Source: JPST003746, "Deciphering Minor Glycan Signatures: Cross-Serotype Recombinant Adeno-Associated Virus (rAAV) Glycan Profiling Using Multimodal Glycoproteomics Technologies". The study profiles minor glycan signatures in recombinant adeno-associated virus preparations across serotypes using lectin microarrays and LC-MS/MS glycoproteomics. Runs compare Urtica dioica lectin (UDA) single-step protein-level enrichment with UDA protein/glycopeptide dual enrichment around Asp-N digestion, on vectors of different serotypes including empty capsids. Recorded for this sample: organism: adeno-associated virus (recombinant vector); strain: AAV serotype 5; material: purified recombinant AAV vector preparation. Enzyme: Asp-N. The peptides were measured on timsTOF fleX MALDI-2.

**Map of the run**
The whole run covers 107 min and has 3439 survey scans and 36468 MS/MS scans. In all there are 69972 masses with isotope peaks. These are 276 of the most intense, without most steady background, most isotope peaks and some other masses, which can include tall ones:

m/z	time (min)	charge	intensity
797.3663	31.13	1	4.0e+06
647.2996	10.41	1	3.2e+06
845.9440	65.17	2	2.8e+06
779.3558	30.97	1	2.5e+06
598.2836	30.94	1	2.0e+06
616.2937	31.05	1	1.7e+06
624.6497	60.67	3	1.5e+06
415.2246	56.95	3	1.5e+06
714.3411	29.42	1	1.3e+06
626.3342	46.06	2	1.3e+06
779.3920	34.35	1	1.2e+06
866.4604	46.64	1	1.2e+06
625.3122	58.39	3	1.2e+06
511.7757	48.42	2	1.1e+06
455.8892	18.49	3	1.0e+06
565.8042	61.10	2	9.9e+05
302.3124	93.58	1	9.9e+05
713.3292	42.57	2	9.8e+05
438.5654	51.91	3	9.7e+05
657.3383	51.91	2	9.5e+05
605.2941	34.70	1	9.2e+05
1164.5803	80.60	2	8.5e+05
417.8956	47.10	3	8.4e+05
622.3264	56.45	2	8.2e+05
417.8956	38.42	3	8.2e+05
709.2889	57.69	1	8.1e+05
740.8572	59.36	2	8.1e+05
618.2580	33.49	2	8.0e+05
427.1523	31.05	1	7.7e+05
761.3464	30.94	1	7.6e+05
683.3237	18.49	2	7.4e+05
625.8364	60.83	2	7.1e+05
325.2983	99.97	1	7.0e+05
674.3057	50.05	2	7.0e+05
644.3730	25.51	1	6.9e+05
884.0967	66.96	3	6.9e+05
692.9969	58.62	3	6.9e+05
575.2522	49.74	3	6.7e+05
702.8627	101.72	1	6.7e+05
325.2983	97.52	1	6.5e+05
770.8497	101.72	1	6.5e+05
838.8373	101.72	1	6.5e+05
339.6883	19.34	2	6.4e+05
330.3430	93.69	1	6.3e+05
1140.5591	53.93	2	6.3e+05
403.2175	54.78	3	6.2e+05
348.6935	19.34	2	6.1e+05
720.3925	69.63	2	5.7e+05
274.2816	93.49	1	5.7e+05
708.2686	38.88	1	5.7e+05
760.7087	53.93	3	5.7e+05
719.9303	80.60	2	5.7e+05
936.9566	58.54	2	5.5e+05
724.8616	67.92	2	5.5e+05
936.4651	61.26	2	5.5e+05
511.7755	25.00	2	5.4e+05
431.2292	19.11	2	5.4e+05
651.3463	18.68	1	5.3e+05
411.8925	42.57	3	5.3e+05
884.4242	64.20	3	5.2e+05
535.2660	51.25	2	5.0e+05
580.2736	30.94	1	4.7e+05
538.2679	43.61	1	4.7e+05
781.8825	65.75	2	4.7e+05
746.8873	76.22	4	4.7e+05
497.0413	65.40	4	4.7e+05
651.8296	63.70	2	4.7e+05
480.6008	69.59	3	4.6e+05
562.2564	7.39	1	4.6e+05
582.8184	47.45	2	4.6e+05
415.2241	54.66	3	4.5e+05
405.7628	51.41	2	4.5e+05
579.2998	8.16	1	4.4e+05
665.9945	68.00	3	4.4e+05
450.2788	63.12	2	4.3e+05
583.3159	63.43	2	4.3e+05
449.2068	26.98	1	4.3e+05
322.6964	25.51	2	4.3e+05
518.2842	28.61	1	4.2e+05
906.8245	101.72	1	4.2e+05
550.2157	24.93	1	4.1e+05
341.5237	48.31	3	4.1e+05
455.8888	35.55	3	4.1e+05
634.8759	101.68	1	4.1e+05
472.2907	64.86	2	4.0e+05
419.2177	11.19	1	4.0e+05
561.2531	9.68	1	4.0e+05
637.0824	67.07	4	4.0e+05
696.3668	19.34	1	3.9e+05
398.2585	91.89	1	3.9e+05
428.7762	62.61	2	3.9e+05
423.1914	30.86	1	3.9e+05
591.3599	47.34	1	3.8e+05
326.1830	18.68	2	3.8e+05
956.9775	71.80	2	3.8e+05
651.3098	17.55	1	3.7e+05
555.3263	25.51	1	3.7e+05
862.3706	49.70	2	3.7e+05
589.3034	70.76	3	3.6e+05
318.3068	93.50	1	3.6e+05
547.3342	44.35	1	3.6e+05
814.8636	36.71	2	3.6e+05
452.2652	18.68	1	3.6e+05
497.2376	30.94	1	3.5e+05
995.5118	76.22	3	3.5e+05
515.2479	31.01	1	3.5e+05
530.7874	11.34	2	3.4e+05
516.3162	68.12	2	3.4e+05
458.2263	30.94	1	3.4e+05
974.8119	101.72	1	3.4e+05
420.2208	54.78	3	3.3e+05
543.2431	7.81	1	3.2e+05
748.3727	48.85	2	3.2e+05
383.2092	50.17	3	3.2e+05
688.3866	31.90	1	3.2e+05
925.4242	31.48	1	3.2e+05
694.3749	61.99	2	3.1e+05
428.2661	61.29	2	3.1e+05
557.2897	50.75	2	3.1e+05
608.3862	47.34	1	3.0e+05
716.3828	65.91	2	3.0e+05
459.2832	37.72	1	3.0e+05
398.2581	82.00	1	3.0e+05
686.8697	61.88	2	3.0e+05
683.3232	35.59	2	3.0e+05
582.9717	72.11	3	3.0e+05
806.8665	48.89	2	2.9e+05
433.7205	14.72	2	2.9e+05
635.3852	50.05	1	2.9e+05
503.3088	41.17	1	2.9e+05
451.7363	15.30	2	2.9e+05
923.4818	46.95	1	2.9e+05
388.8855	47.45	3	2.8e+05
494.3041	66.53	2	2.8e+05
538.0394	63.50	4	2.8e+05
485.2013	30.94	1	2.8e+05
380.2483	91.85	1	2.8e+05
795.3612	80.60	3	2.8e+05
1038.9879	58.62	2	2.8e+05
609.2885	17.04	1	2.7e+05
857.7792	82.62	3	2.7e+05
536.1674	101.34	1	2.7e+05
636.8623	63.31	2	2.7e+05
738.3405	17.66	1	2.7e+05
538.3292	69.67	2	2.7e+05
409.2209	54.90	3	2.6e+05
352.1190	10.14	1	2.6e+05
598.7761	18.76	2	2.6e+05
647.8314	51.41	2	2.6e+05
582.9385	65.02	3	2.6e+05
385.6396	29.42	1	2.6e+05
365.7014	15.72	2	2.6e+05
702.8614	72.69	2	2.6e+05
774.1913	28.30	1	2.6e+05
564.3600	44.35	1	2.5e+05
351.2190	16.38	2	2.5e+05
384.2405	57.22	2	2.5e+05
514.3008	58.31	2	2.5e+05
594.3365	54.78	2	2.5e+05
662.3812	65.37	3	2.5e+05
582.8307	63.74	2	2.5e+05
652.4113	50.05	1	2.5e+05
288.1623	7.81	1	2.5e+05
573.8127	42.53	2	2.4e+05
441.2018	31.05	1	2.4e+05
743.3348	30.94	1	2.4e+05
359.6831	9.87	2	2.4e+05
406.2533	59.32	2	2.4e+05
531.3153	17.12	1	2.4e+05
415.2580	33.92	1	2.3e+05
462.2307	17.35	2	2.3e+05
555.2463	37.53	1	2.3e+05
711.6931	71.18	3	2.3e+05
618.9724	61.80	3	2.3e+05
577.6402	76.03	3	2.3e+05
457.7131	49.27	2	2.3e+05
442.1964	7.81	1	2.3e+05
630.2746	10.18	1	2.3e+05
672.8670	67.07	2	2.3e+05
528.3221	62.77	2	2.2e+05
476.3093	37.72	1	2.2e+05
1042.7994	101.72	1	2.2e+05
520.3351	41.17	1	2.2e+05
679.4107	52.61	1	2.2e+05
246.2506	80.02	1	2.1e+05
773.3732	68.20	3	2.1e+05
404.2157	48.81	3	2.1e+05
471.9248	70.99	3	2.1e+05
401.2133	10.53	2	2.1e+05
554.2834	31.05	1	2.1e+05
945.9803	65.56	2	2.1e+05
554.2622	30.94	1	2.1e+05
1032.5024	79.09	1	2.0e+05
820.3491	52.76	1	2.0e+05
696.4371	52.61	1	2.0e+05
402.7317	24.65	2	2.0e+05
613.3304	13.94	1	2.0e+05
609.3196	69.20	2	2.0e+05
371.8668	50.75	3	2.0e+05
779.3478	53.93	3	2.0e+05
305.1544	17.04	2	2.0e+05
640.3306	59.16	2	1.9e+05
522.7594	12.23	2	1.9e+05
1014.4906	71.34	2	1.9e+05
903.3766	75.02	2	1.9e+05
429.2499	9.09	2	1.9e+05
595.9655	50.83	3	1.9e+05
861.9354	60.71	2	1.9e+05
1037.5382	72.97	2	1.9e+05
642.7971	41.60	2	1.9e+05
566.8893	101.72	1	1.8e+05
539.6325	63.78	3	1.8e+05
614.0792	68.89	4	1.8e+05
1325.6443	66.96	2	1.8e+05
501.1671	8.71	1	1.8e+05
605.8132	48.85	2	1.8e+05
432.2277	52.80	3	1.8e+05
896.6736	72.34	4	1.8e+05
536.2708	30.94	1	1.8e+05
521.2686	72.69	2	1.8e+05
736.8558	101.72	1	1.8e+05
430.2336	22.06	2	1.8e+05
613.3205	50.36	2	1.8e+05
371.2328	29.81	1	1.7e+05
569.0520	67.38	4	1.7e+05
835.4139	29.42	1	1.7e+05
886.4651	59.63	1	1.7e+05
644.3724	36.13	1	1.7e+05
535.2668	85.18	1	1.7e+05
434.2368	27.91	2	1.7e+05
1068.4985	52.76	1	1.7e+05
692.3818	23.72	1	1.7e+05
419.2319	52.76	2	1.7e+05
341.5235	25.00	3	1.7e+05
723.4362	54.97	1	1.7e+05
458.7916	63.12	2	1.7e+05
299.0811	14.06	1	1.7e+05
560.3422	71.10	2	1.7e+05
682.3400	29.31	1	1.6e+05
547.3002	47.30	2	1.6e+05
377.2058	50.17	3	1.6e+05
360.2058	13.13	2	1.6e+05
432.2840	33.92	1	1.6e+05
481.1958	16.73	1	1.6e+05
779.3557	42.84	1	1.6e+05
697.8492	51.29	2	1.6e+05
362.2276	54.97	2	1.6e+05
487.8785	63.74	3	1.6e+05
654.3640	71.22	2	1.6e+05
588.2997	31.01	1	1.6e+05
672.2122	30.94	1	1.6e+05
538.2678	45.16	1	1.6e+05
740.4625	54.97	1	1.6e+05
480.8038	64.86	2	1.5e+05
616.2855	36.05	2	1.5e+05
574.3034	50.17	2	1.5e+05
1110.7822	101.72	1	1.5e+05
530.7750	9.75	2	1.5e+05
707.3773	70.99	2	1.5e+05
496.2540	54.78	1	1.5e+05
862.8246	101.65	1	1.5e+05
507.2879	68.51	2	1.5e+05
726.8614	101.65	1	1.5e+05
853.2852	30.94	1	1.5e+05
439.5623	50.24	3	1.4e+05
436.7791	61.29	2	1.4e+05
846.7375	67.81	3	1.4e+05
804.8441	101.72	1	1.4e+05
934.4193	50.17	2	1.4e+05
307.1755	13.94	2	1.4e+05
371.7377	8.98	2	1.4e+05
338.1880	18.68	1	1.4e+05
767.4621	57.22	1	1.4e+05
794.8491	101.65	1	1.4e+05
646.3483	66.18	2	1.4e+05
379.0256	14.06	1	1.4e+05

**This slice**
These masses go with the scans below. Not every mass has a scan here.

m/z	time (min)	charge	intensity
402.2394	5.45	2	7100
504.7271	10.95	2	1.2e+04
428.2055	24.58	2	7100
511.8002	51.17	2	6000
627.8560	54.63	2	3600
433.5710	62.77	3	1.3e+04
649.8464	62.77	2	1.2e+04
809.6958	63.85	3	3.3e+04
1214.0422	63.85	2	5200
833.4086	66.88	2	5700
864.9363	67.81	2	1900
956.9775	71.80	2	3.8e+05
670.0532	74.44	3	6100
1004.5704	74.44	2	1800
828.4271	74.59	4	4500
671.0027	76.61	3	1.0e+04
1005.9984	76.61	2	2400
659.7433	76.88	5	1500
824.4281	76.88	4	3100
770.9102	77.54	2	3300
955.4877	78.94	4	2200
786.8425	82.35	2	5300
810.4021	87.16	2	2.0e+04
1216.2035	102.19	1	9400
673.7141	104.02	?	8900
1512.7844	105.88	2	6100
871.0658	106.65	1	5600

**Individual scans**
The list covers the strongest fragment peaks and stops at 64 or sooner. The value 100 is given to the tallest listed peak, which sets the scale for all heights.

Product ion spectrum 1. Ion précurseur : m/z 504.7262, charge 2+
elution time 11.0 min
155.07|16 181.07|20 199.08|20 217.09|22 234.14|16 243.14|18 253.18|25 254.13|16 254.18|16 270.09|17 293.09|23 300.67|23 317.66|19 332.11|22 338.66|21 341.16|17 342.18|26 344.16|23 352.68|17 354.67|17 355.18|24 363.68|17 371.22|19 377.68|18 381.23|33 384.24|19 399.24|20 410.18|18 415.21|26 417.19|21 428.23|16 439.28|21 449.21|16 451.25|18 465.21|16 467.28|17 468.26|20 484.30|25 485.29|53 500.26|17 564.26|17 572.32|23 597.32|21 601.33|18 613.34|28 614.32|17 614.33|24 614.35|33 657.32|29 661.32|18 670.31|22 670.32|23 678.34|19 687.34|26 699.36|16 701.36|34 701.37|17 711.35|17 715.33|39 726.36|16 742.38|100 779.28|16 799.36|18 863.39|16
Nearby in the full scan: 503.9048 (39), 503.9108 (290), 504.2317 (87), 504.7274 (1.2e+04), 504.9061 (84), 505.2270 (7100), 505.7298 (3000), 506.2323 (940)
Leading candidate: DSELRNM(ox)Q
Confidence in the match: 90%
Close rivals: n/a
Fragment assignments: y4 = 564.26 | b3 = 332.11 | b6 = 715.33 | y5-CH4SO = 613.34 | y6-CH4SO = 742.38 | a6 = 687.34

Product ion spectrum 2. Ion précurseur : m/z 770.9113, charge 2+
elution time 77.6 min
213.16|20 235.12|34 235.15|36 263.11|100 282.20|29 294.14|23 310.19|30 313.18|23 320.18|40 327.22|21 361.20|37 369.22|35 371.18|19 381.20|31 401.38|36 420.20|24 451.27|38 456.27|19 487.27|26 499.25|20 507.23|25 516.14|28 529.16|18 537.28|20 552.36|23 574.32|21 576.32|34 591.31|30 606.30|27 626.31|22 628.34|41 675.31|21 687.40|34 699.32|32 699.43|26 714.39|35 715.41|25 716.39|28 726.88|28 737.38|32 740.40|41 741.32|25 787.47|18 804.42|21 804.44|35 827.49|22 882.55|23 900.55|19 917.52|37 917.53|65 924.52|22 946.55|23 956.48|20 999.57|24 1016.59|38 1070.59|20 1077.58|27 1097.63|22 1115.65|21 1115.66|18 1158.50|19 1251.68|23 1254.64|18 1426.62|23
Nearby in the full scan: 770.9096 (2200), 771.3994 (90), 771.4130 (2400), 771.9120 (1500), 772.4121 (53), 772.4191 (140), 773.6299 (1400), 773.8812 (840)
Leading candidate: DFYVVLGRPGFSIA
Confidence in the match: 90%
Close rivals: n/a
Fragment assignments: y6 = 591.31 | y8 = 804.44 | y9 = 917.52 | y10 = 1016.59 | y11 = 1115.66 | y10-NH3 = 999.57 | b4-H2O = 507.23

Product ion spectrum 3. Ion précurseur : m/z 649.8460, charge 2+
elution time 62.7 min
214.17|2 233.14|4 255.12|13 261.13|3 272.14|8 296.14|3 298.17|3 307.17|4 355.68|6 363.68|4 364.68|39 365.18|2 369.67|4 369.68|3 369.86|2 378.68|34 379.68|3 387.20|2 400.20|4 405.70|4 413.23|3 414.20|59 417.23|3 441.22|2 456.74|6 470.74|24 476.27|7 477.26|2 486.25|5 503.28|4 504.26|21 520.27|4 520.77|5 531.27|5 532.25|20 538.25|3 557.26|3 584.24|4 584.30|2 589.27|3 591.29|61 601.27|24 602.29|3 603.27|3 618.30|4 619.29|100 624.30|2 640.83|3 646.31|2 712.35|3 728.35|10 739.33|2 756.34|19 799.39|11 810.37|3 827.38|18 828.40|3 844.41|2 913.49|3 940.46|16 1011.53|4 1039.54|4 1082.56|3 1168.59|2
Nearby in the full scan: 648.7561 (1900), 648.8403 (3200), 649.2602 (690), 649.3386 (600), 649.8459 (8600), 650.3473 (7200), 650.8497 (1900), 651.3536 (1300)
Leading candidate: DRPYSHALVAGI
Confidence in the match: 98%
Close rivals: n/a
Fragment assignments: b4 = 532.25 | b5 = 619.29 | b6 = 756.34 | b6++ = 378.68 | b7 = 827.38 | b7++ = 414.20 | b8 = 940.46 | b8++ = 470.74 | b9 = 1039.54 | b9++ = 520.27 | b11++ = 584.30 | b5-H2O = 601.27 | b6-H2O++ = 369.67 | b7-NH3 = 810.37 | a4 = 504.26 | a5 = 591.29 | a6 = 728.35 | a7 = 799.39 | int. RPY = 417.23

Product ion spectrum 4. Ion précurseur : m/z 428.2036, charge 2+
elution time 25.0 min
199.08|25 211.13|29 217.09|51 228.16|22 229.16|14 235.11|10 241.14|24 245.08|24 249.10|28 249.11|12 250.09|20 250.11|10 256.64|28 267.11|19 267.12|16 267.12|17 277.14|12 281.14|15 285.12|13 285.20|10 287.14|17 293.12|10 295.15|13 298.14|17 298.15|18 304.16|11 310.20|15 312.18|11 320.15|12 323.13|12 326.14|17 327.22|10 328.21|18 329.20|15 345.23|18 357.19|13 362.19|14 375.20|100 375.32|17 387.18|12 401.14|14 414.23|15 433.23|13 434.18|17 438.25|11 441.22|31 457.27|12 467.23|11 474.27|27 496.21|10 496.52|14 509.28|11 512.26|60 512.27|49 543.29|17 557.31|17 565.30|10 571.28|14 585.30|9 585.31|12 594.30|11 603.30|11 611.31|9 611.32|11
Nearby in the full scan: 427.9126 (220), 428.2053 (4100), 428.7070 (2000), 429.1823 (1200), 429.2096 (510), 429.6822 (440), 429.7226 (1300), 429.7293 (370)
Leading candidate: DEVAREH
Confidence in the match: 98%
Close rivals: n/a
Fragment assignments: y2 = 285.12 | y3 = 441.22 | y4 = 512.26 | y5 = 611.32 | b5 = 571.28 | y2-H2O = 267.11 | y5-NH3 = 594.30 | b3-H2O = 326.14 | b5-H2O++ = 277.14 | a5 = 543.29

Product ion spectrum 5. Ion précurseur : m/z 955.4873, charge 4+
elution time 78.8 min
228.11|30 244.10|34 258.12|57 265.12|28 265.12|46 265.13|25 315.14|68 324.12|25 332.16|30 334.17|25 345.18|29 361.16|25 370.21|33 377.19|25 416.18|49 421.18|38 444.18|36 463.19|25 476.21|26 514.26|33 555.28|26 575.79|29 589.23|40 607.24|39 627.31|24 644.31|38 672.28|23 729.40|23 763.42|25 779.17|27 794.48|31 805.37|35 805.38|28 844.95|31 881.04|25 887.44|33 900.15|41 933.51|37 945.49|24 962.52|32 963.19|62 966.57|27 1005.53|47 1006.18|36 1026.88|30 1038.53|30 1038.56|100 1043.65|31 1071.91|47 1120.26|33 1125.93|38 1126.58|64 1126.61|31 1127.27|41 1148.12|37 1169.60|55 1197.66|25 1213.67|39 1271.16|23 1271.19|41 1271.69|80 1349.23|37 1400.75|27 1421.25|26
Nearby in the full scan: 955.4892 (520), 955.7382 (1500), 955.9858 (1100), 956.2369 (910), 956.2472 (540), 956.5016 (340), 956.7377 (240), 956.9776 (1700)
Leading candidate: DAGAEYVVESTGVFTTMEKAGAHLQGGAKRVIISAPSA
Confidence in the match: 90%
Close rivals: n/a
Fragment assignments: y4 = 345.18 | y20++ = 966.57 | y24++ = 1197.66 | y25++ = 1271.19 | y27++ = 1349.23 | y28+++ = 933.51 | y29+++ = 962.52 | y30+++ = 1005.53 | y31+++ = 1038.56 | y33+++ = 1125.93 | b3 = 244.10 | b4 = 315.14 | b5 = 444.18 | b6 = 607.24 | b8 = 805.38 | b6-H2O = 589.23 | a5 = 416.18 | int. GAEY = 421.18 | int. TTME = 463.19

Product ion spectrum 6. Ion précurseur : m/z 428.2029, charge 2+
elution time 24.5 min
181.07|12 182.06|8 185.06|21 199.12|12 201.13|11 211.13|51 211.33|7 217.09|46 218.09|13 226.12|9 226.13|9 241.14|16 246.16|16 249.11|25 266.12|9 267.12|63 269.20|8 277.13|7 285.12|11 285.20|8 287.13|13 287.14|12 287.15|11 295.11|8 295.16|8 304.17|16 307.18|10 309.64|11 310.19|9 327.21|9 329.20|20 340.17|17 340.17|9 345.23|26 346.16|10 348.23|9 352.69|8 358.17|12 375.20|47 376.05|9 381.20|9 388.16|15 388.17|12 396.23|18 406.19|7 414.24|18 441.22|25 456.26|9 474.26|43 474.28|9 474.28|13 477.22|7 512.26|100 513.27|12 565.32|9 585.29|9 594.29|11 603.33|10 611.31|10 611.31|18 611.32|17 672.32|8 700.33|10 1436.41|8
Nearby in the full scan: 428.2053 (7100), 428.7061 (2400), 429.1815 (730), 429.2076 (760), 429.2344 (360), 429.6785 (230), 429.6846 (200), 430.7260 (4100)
Same precursor as scan 4. Recurring here: that scan's y2, y3, y4 and y5.
Leading candidate: DEVAREH
Confidence in the match: 99%
Close rivals: n/a
Fragment assignments: y2 = 285.12 | y3 = 441.22 | y4 = 512.26 | y5 = 611.32 | b6 = 700.33 | y5-NH3 = 594.29

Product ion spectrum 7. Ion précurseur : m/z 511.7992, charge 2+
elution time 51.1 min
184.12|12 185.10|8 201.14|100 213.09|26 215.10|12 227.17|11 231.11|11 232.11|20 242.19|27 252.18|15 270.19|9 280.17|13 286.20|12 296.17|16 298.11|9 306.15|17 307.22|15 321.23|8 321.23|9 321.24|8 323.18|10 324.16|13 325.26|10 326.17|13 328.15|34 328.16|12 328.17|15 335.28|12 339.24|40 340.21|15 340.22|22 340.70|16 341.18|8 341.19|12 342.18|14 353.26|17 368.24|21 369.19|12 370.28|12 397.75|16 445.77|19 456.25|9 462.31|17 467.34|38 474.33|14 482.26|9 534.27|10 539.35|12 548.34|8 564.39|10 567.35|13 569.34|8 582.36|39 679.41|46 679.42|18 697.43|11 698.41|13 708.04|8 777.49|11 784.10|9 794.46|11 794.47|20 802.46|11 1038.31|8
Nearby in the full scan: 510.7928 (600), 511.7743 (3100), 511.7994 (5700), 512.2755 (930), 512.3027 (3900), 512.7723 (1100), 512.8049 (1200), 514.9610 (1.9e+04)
Leading candidate: DLPKPKDLP
Confidence in the match: 95%
Close rivals: n/a
Fragment assignments: y5 = 569.34 | y6 = 697.43 | y7 = 794.47 | y7++ = 397.75 | b3 = 326.17 | b6 = 679.41 | b6++ = 340.21 | b7 = 794.46 | y6-NH3++ = 340.70 | y8-NH3++ = 445.77

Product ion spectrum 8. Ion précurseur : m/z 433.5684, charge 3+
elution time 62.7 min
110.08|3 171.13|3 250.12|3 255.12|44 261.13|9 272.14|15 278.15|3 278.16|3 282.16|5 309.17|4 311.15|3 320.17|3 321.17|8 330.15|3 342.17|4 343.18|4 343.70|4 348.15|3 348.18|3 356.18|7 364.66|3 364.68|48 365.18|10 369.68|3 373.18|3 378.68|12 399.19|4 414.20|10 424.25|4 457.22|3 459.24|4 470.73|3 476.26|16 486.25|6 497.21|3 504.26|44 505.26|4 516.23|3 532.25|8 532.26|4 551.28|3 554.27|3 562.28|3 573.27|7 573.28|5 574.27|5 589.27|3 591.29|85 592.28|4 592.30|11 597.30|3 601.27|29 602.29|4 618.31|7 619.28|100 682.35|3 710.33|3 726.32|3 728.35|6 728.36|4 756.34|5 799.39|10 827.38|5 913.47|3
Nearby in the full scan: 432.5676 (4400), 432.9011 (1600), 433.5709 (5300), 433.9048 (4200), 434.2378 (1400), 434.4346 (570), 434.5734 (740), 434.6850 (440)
The same neutral mass as scan 3, at another charge and at about the same time. The peaks in common include scan 3's b4, b5, b6, b6++, b7, b7++ and b8++.
Leading candidate: DRPYSHALVAGI
Confidence in the match: 90%
Close rivals: n/a
Fragment assignments: b4 = 532.25 | b5 = 619.28 | b6 = 756.34 | b6++ = 378.68 | b7 = 827.38 | b7++ = 414.20 | b8++ = 470.73 | b5-H2O = 601.27 | b6-H2O++ = 369.68 | a5 = 591.29 | a6 = 728.35 | a7 = 799.39 | int. PYS = 348.15

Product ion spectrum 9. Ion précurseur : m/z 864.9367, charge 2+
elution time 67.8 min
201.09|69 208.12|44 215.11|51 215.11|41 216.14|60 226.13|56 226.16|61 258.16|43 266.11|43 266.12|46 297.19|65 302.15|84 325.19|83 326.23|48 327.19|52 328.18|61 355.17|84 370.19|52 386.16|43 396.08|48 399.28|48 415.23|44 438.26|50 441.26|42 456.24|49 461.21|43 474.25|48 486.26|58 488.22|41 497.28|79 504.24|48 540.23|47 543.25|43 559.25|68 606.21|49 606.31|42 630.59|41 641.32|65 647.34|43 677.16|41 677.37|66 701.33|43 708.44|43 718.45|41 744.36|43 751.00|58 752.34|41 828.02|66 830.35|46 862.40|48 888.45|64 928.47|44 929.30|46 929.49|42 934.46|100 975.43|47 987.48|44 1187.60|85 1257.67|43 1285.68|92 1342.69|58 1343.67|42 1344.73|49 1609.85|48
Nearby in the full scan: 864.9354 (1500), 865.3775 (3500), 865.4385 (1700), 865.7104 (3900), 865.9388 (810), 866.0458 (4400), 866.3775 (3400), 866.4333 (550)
Leading candidate: DVSIGIKC[+45.9877]APGVVGPAEA
Confidence in the match: 60%
Close rivals: anything else (40%)
Fragment assignments: b4 = 415.23 | b8 = 862.40 | b13 = 1285.68 | b14 = 1342.69 | a13 = 1257.67

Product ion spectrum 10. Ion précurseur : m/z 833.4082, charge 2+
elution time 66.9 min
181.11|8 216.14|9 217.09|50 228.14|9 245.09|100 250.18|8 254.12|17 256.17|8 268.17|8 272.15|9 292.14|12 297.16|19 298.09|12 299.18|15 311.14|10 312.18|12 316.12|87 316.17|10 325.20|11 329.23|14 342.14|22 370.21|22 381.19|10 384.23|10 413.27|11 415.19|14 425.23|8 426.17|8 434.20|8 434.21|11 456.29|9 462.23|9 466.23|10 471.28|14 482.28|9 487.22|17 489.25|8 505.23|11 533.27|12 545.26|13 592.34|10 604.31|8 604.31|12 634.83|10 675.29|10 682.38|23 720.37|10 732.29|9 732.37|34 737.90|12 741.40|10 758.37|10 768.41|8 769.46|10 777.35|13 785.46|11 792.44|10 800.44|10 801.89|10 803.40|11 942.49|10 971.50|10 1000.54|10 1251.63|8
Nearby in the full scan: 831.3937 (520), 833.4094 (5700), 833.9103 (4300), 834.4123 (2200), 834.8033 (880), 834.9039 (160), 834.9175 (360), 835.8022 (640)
Leading candidate: DEAVAYGAAVQAAILM(ox)G
Confidence in the match: 60%
Close rivals: anything else (40%)
Fragment assignments: y13 = 1251.63 | b3 = 316.12 | b4 = 415.19 | b8 = 777.35

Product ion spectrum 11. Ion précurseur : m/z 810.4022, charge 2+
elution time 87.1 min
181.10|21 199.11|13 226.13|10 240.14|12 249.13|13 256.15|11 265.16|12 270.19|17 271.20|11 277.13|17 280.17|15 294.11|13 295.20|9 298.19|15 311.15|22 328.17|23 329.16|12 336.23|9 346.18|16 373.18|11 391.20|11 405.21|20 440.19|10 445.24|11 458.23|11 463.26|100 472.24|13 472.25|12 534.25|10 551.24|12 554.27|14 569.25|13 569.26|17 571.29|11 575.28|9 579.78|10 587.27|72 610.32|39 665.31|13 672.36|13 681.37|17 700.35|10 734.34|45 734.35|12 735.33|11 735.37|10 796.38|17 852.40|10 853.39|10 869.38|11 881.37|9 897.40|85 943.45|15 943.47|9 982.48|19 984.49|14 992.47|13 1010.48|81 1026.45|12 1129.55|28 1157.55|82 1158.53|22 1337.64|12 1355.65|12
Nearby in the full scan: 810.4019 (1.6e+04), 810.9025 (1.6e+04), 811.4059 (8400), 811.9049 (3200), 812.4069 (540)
Leading candidate: DVDKEFYLFPTVF
Confidence in the match: 99%
Close rivals: n/a
Fragment assignments: y4 = 463.26 | y5 = 610.32 | b4 = 458.23 | b5 = 587.27 | b6 = 734.34 | b7 = 897.40 | b8 = 1010.48 | b9 = 1157.55 | b11 = 1355.65 | y4-H2O = 445.24 | b5-H2O = 569.26 | b7-H2O++ = 440.19 | b8-H2O = 992.47 | b11-H2O = 1337.64 | a8 = 982.48 | a9 = 1129.55 | int. KEF = 405.21 | int. VDKE = 472.24 | int. FYLF = 571.29

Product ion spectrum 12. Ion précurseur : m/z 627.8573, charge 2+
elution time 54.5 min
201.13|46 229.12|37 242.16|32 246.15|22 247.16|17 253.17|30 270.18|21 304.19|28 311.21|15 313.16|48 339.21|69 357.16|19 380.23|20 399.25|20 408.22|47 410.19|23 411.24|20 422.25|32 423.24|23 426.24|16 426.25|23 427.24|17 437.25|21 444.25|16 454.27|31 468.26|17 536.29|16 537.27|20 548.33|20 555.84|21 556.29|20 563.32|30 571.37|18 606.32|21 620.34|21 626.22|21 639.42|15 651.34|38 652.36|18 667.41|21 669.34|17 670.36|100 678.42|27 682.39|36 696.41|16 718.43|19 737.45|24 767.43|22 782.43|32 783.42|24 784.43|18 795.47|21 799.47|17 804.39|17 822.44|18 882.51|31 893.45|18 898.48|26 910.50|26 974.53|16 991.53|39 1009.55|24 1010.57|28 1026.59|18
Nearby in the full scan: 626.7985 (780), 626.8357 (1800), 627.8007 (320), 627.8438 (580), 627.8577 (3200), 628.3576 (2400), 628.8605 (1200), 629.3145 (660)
Leading candidate: DLKSPAGLQVLN
Confidence in the match: 99%
Close rivals: n/a
Fragment assignments: y9 = 898.48 | y10 = 1026.59 | b4 = 444.25 | b7 = 669.34 | b8 = 782.43 | b9 = 910.50 | b10 = 1009.55 | b3-H2O = 339.21 | b4-H2O = 426.24 | b7-H2O = 651.34 | b10-H2O = 991.53

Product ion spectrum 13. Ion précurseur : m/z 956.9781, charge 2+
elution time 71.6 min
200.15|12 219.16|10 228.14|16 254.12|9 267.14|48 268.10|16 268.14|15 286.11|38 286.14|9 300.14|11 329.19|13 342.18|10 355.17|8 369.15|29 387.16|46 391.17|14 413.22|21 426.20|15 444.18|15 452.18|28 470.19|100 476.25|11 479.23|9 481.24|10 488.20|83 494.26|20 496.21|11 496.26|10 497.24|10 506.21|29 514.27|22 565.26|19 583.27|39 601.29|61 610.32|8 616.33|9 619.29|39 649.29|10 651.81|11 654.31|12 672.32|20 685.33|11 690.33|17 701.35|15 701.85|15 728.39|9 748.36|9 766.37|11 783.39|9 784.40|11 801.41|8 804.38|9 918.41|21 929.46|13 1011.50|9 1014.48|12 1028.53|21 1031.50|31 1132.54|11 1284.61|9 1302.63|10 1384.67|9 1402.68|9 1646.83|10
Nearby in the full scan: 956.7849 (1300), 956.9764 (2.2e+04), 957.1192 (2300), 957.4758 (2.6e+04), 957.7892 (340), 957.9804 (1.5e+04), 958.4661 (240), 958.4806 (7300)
Leading candidate: DSTTTIANNLTSTVQVFT
Confidence in the match: 99%
Close rivals: n/a
Fragment assignments: y4 = 494.26 | b5 = 506.21 | b6 = 619.29 | b7 = 690.33 | b8 = 804.38 | b9 = 918.41 | b10 = 1031.50 | b11 = 1132.54 | b16 = 1646.83 | y4-H2O = 476.25 | b4-H2O = 387.16 | b5-H2O = 488.20 | b6-H2O = 601.29 | b7-H2O = 672.32 | b10-NH3 = 1014.48 | b13-H2O = 1302.63 | b14-NH3 = 1402.68

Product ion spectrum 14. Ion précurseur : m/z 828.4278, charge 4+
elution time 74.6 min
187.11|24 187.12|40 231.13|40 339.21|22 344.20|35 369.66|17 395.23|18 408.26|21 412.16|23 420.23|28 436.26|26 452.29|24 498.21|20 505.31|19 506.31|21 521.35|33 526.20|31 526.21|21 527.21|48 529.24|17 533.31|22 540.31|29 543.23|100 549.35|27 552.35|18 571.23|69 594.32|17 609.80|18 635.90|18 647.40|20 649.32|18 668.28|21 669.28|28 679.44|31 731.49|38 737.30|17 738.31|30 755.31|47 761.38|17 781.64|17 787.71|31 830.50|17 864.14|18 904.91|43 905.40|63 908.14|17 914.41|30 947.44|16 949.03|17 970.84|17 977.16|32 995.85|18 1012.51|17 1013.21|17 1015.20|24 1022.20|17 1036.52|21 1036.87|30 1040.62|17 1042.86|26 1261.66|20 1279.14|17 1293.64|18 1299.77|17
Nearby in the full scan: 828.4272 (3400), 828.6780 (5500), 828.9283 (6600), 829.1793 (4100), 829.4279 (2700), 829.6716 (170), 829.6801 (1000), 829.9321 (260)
Leading candidate: DGNFHPSPLMGGFGM(ox)KHPPPQILIKNTPVPA
Confidence in the match: 30%
Close rivals: DGNFHPSPLM(ox)GGFGMKHPPPQILIKNTPVPA (25%); anything else (45%)
Fragment assignments (first sequence): y17++ = 949.03 | b5 = 571.23 | b6 = 668.28 | b7 = 755.31 | b7-H2O = 737.30 | b9-H2O = 947.44 | b17-H2O++ = 904.91 | b17-NH3++ = 905.40 | a5 = 543.23

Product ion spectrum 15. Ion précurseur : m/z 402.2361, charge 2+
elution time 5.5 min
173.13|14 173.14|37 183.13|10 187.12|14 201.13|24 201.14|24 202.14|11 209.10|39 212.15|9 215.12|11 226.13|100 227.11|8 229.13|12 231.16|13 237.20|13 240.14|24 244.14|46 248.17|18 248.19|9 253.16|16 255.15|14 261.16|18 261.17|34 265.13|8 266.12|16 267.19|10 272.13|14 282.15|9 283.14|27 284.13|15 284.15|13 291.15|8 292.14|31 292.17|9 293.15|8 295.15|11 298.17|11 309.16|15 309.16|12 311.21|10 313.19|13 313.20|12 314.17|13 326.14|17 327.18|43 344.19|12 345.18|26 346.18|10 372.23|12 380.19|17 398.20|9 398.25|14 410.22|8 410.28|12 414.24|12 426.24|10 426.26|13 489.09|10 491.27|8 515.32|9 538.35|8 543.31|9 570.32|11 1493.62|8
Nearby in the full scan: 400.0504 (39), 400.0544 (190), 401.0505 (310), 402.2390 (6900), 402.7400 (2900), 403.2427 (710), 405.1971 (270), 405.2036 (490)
Leading candidate: DKTVVNK
Confidence in the match: 50%
Close rivals: anything else (50%)
Fragment assignments: y2 = 261.16 | b3 = 345.18 | b5 = 543.31 | b4-H2O = 426.24 | a5 = 515.32

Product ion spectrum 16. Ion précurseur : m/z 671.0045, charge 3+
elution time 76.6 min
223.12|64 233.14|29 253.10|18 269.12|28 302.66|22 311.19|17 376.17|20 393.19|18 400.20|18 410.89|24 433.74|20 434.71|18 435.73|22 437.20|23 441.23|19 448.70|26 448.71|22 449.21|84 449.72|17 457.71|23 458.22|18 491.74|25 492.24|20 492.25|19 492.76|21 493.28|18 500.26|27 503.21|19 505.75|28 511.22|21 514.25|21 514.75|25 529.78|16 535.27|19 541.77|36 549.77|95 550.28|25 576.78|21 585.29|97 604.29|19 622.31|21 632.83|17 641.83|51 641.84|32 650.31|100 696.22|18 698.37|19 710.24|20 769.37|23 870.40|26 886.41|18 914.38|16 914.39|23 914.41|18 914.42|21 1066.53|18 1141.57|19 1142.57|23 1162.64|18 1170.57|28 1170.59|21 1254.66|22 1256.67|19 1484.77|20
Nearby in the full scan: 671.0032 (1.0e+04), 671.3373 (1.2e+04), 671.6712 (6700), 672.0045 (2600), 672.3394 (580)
Leading candidate: DSGPRHYTIAALLSPYSY
Confidence in the match: 90%
Close rivals: n/a
Fragment assignments: y2 = 269.12 | b6 = 650.31 | b8 = 914.41 | b8++ = 457.71 | b9++ = 514.25 | b10++ = 549.77 | b11++ = 585.29 | b12++ = 641.83 | b13++ = 698.37 | y4-H2O = 511.22 | b8-H2O++ = 448.71 | b11-NH3++ = 576.78 | b12-H2O++ = 632.83 | a6 = 622.31 | b9++ 13C = 514.75

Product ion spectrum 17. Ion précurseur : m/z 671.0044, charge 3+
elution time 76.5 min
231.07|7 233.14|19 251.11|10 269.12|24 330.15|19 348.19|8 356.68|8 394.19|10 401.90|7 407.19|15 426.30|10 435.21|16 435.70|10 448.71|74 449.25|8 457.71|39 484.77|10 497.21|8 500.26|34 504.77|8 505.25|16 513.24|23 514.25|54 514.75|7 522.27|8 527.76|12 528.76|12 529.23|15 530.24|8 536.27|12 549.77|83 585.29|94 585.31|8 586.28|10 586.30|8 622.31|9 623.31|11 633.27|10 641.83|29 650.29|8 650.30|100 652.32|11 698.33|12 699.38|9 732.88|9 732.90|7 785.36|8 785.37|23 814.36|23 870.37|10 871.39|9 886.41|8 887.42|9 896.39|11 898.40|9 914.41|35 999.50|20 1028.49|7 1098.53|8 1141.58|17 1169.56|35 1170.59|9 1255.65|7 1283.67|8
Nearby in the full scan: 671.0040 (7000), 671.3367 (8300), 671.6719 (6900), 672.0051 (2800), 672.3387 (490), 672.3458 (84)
Same precursor as scan 16 and at about the same time. The peaks in common include scan 16's b6, b8, b8++, b9++, b10++, b11++ and b12++.
Leading candidate: DSGPRHYTIAALLSPYSY
Confidence in the match: 99%
Close rivals: n/a
Fragment assignments: y4 = 529.23 | b5 = 513.24 | b6 = 650.30 | b7++ = 407.19 | b8 = 914.41 | b8++ = 457.71 | b9++ = 514.25 | b10 = 1098.53 | b10++ = 549.77 | b11 = 1169.56 | b11++ = 585.29 | b12++ = 641.83 | y2-H2O = 251.11 | b6-NH3 = 633.27 | b8-H2O = 896.39 | b8-H2O++ = 448.71 | b9-H2O++ = 505.25 | b14-H2O++ = 732.88 | a6 = 622.31 | a11 = 1141.58

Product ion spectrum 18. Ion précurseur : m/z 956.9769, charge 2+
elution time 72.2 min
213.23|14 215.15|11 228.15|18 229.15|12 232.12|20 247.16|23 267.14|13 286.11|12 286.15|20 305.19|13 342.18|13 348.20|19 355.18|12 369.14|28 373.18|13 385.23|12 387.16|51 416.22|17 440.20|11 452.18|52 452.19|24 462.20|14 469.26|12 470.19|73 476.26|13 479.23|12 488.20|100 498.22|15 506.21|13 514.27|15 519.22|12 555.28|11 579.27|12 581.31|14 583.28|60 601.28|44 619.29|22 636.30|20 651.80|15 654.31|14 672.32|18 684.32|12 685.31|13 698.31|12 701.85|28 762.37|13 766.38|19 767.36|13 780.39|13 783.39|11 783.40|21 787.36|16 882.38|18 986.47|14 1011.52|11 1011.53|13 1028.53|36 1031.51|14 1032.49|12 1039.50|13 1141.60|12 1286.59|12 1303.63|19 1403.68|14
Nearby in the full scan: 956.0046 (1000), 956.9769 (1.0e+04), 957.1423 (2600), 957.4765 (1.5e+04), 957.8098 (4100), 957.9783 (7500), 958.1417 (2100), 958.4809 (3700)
Same precursor as scan 13. Recurring here: that scan's b5, b6 and b10.
Leading candidate: DSTTTIANNLTSTVQVFT
Confidence in the match: 60%
Close rivals: anything else (40%)
Fragment assignments: b5 = 506.21 | b6 = 619.29 | b10 = 1031.51 | y4-H2O = 476.26 | b3-H2O = 286.11 | b4-H2O = 387.16 | b5-H2O = 488.20 | b6-H2O = 601.28 | b7-H2O = 672.32

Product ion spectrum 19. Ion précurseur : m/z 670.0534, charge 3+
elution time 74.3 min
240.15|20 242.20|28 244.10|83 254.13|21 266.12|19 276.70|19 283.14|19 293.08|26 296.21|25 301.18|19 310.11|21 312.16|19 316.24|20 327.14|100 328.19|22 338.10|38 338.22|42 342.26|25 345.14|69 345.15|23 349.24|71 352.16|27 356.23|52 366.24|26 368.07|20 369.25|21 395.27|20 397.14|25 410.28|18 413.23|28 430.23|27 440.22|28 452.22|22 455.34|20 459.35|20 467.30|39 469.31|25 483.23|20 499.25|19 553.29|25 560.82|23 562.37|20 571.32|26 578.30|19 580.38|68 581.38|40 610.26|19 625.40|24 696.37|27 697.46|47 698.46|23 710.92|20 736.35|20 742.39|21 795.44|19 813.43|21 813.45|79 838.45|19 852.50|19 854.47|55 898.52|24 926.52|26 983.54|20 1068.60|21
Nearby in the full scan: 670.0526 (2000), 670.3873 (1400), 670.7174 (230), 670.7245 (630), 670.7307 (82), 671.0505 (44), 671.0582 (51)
Leading candidate: DGATILKNIGVDNPAAKVLV
Confidence in the match: 90%
Close rivals: n/a
Fragment assignments: y7 = 697.46 | y7++ = 349.24 | b4 = 345.14 | b6 = 571.32 | b8 = 813.45 | b9 = 926.52 | b10 = 983.54 | y14-NH3++ = 710.92 | b5-H2O = 440.22 | b6-H2O = 553.29 | b8-H2O = 795.44 | b14-NH3++ = 696.37 | int. NPA = 283.14 | int. PAAKV = 467.30 | int. ILKN = 469.31 | int. PAAKVL = 580.38

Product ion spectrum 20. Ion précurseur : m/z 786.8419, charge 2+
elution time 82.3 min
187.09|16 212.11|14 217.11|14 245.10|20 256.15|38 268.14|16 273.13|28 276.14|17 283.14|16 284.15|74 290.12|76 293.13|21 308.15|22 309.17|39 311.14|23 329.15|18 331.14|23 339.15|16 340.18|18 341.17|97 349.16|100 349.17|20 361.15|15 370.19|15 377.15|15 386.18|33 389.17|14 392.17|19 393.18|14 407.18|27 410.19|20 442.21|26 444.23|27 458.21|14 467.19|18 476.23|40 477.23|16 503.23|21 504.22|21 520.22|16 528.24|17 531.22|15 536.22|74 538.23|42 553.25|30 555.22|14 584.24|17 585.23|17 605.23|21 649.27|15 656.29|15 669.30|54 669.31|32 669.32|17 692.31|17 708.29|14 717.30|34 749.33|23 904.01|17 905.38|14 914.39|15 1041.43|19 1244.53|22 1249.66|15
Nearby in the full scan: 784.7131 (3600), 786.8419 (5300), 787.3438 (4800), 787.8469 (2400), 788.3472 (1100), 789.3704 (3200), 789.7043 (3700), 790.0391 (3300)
Leading candidate: NAYFGYSTPWGYF
Confidence in the match: 80%
Close rivals: anything else (20%)
Fragment assignments: y2 = 329.15 | y3 = 386.18 | y5 = 669.31 | b3 = 349.16 | b5 = 553.25 | b11 = 1244.53 | y2-H2O = 311.14 | b3-H2O = 331.14 | b5-NH3 = 536.22

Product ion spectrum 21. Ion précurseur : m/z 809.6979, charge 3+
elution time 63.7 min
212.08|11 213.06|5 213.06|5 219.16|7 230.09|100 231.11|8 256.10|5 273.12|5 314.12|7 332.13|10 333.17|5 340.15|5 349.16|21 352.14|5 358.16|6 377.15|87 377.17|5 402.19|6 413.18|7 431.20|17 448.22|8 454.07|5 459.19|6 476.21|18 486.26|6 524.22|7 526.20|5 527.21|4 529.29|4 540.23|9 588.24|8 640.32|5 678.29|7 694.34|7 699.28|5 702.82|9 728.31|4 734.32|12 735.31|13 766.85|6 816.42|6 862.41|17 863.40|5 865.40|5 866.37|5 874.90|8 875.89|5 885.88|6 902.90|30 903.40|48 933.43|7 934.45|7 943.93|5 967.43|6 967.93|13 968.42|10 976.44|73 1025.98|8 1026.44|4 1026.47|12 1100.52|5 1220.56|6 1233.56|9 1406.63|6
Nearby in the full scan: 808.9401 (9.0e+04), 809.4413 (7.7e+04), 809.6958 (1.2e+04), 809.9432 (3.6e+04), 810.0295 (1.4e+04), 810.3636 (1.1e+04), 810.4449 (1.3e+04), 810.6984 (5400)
Leading candidate: DNFVFGQSGAGNNWAKGHYTEGA
Confidence in the match: 99%
Close rivals: n/a
Fragment assignments: y4 = 377.17 | y5 = 540.23 | y7 = 734.32 | y8 = 862.41 | y9 = 933.43 | y11 = 1233.56 | y13++ = 702.82 | y15++ = 766.85 | y18++ = 902.90 | y19++ = 976.44 | b3 = 377.15 | b4 = 476.21 | b17++ = 875.89 | b19++ = 1025.98 | y17-H2O++ = 865.40 | y19-H2O++ = 967.43 | y19-NH3++ = 967.93 | b4-NH3 = 459.19 | a4 = 448.22 | y18++ 13C = 903.40

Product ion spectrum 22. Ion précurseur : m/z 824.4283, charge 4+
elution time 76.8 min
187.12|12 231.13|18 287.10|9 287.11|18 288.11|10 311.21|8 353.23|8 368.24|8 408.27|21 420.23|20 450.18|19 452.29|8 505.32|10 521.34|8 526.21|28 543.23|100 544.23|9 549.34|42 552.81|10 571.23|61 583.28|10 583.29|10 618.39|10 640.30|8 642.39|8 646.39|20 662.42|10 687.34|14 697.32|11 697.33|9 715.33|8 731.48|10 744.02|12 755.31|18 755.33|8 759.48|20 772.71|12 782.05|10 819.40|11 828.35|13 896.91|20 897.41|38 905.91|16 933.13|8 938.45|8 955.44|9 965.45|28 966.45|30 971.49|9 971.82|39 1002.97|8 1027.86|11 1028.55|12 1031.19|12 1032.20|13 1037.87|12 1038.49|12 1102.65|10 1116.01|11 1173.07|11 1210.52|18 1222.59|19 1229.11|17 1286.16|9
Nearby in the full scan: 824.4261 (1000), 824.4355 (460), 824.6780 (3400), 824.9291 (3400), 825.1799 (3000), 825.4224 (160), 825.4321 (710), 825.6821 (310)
Leading candidate: DGNFHPSPLMGGFGMKHPPPQILIKNTPVPA
Confidence in the match: 90%
Close rivals: n/a
Fragment assignments: b3 = 287.10 | b5 = 571.23 | b7 = 755.31 | b9 = 965.45 | b12 = 1210.52 | b17++ = 905.91 | b19++ = 1002.97 | b21+++ = 744.02 | b23+++ = 819.40 | b27+++ = 971.49 | b17-H2O++ = 896.91 | b17-NH3++ = 897.41 | a5 = 543.23 | int. PQIL = 452.29 | int. PPQIL = 549.34 | int. PPPQIL = 646.39 | b9 13C = 966.45

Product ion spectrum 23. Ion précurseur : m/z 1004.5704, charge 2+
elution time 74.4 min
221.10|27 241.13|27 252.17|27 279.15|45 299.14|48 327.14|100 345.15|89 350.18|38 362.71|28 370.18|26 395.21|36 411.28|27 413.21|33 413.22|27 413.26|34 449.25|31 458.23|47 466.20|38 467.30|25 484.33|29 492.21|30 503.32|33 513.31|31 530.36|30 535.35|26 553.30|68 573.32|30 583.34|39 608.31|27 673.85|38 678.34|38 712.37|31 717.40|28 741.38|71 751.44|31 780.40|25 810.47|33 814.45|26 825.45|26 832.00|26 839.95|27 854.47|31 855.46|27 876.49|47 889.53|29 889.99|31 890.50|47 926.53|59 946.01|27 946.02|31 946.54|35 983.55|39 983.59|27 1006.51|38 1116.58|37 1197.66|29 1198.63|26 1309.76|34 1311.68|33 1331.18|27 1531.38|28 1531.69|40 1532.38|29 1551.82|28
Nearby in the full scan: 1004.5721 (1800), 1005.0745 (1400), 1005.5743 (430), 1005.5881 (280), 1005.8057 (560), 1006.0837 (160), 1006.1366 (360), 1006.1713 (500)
Leading candidate: DGATILKNIGVDNPAAKVLV
Confidence in the match: 90%
Close rivals: n/a
Fragment assignments: y10++ = 513.31 | y13 = 1309.76 | b5 = 458.23 | b9 = 926.53 | b10 = 983.55 | b12 = 1197.66 | b13 = 1311.68 | b17++ = 839.95 | b19++ = 946.02 | b6-H2O = 553.30

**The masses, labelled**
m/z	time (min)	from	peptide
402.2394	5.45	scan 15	DKTVVNK (uncertain)
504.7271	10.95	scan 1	DSELRNM(ox)Q
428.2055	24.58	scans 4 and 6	DEVAREH
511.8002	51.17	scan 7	DLPKPKDLP
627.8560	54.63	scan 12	DLKSPAGLQVLN
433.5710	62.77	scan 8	DRPYSHALVAGI
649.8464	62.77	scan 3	DRPYSHALVAGI
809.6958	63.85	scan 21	DNFVFGQSGAGNNWAKGHYTEGA
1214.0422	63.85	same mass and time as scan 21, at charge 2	DNFVFGQSGAGNNWAKGHYTEGA
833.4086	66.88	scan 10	DEAVAYGAAVQAAILM(ox)G (uncertain)
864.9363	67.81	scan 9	DVSIGIKC[+45.9877]APGVVGPAEA (uncertain)
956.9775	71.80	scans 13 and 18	DSTTTIANNLTSTVQVFT
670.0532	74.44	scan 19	DGATILKNIGVDNPAAKVLV
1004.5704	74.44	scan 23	DGATILKNIGVDNPAAKVLV
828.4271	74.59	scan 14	DGNFHPSPLMGGFGM(ox)KHPPPQILIKNTPVPA (only a guess)
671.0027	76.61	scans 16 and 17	DSGPRHYTIAALLSPYSY
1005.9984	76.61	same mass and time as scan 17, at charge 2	DSGPRHYTIAALLSPYSY
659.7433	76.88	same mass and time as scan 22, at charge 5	DGNFHPSPLMGGFGMKHPPPQILIKNTPVPA
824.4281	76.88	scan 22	DGNFHPSPLMGGFGMKHPPPQILIKNTPVPA
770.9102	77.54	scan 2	DFYVVLGRPGFSIA
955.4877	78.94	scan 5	DAGAEYVVESTGVFTTMEKAGAHLQGGAKRVIISAPSA
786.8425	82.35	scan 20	NAYFGYSTPWGYF (uncertain)
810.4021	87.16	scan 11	DVDKEFYLFPTVF
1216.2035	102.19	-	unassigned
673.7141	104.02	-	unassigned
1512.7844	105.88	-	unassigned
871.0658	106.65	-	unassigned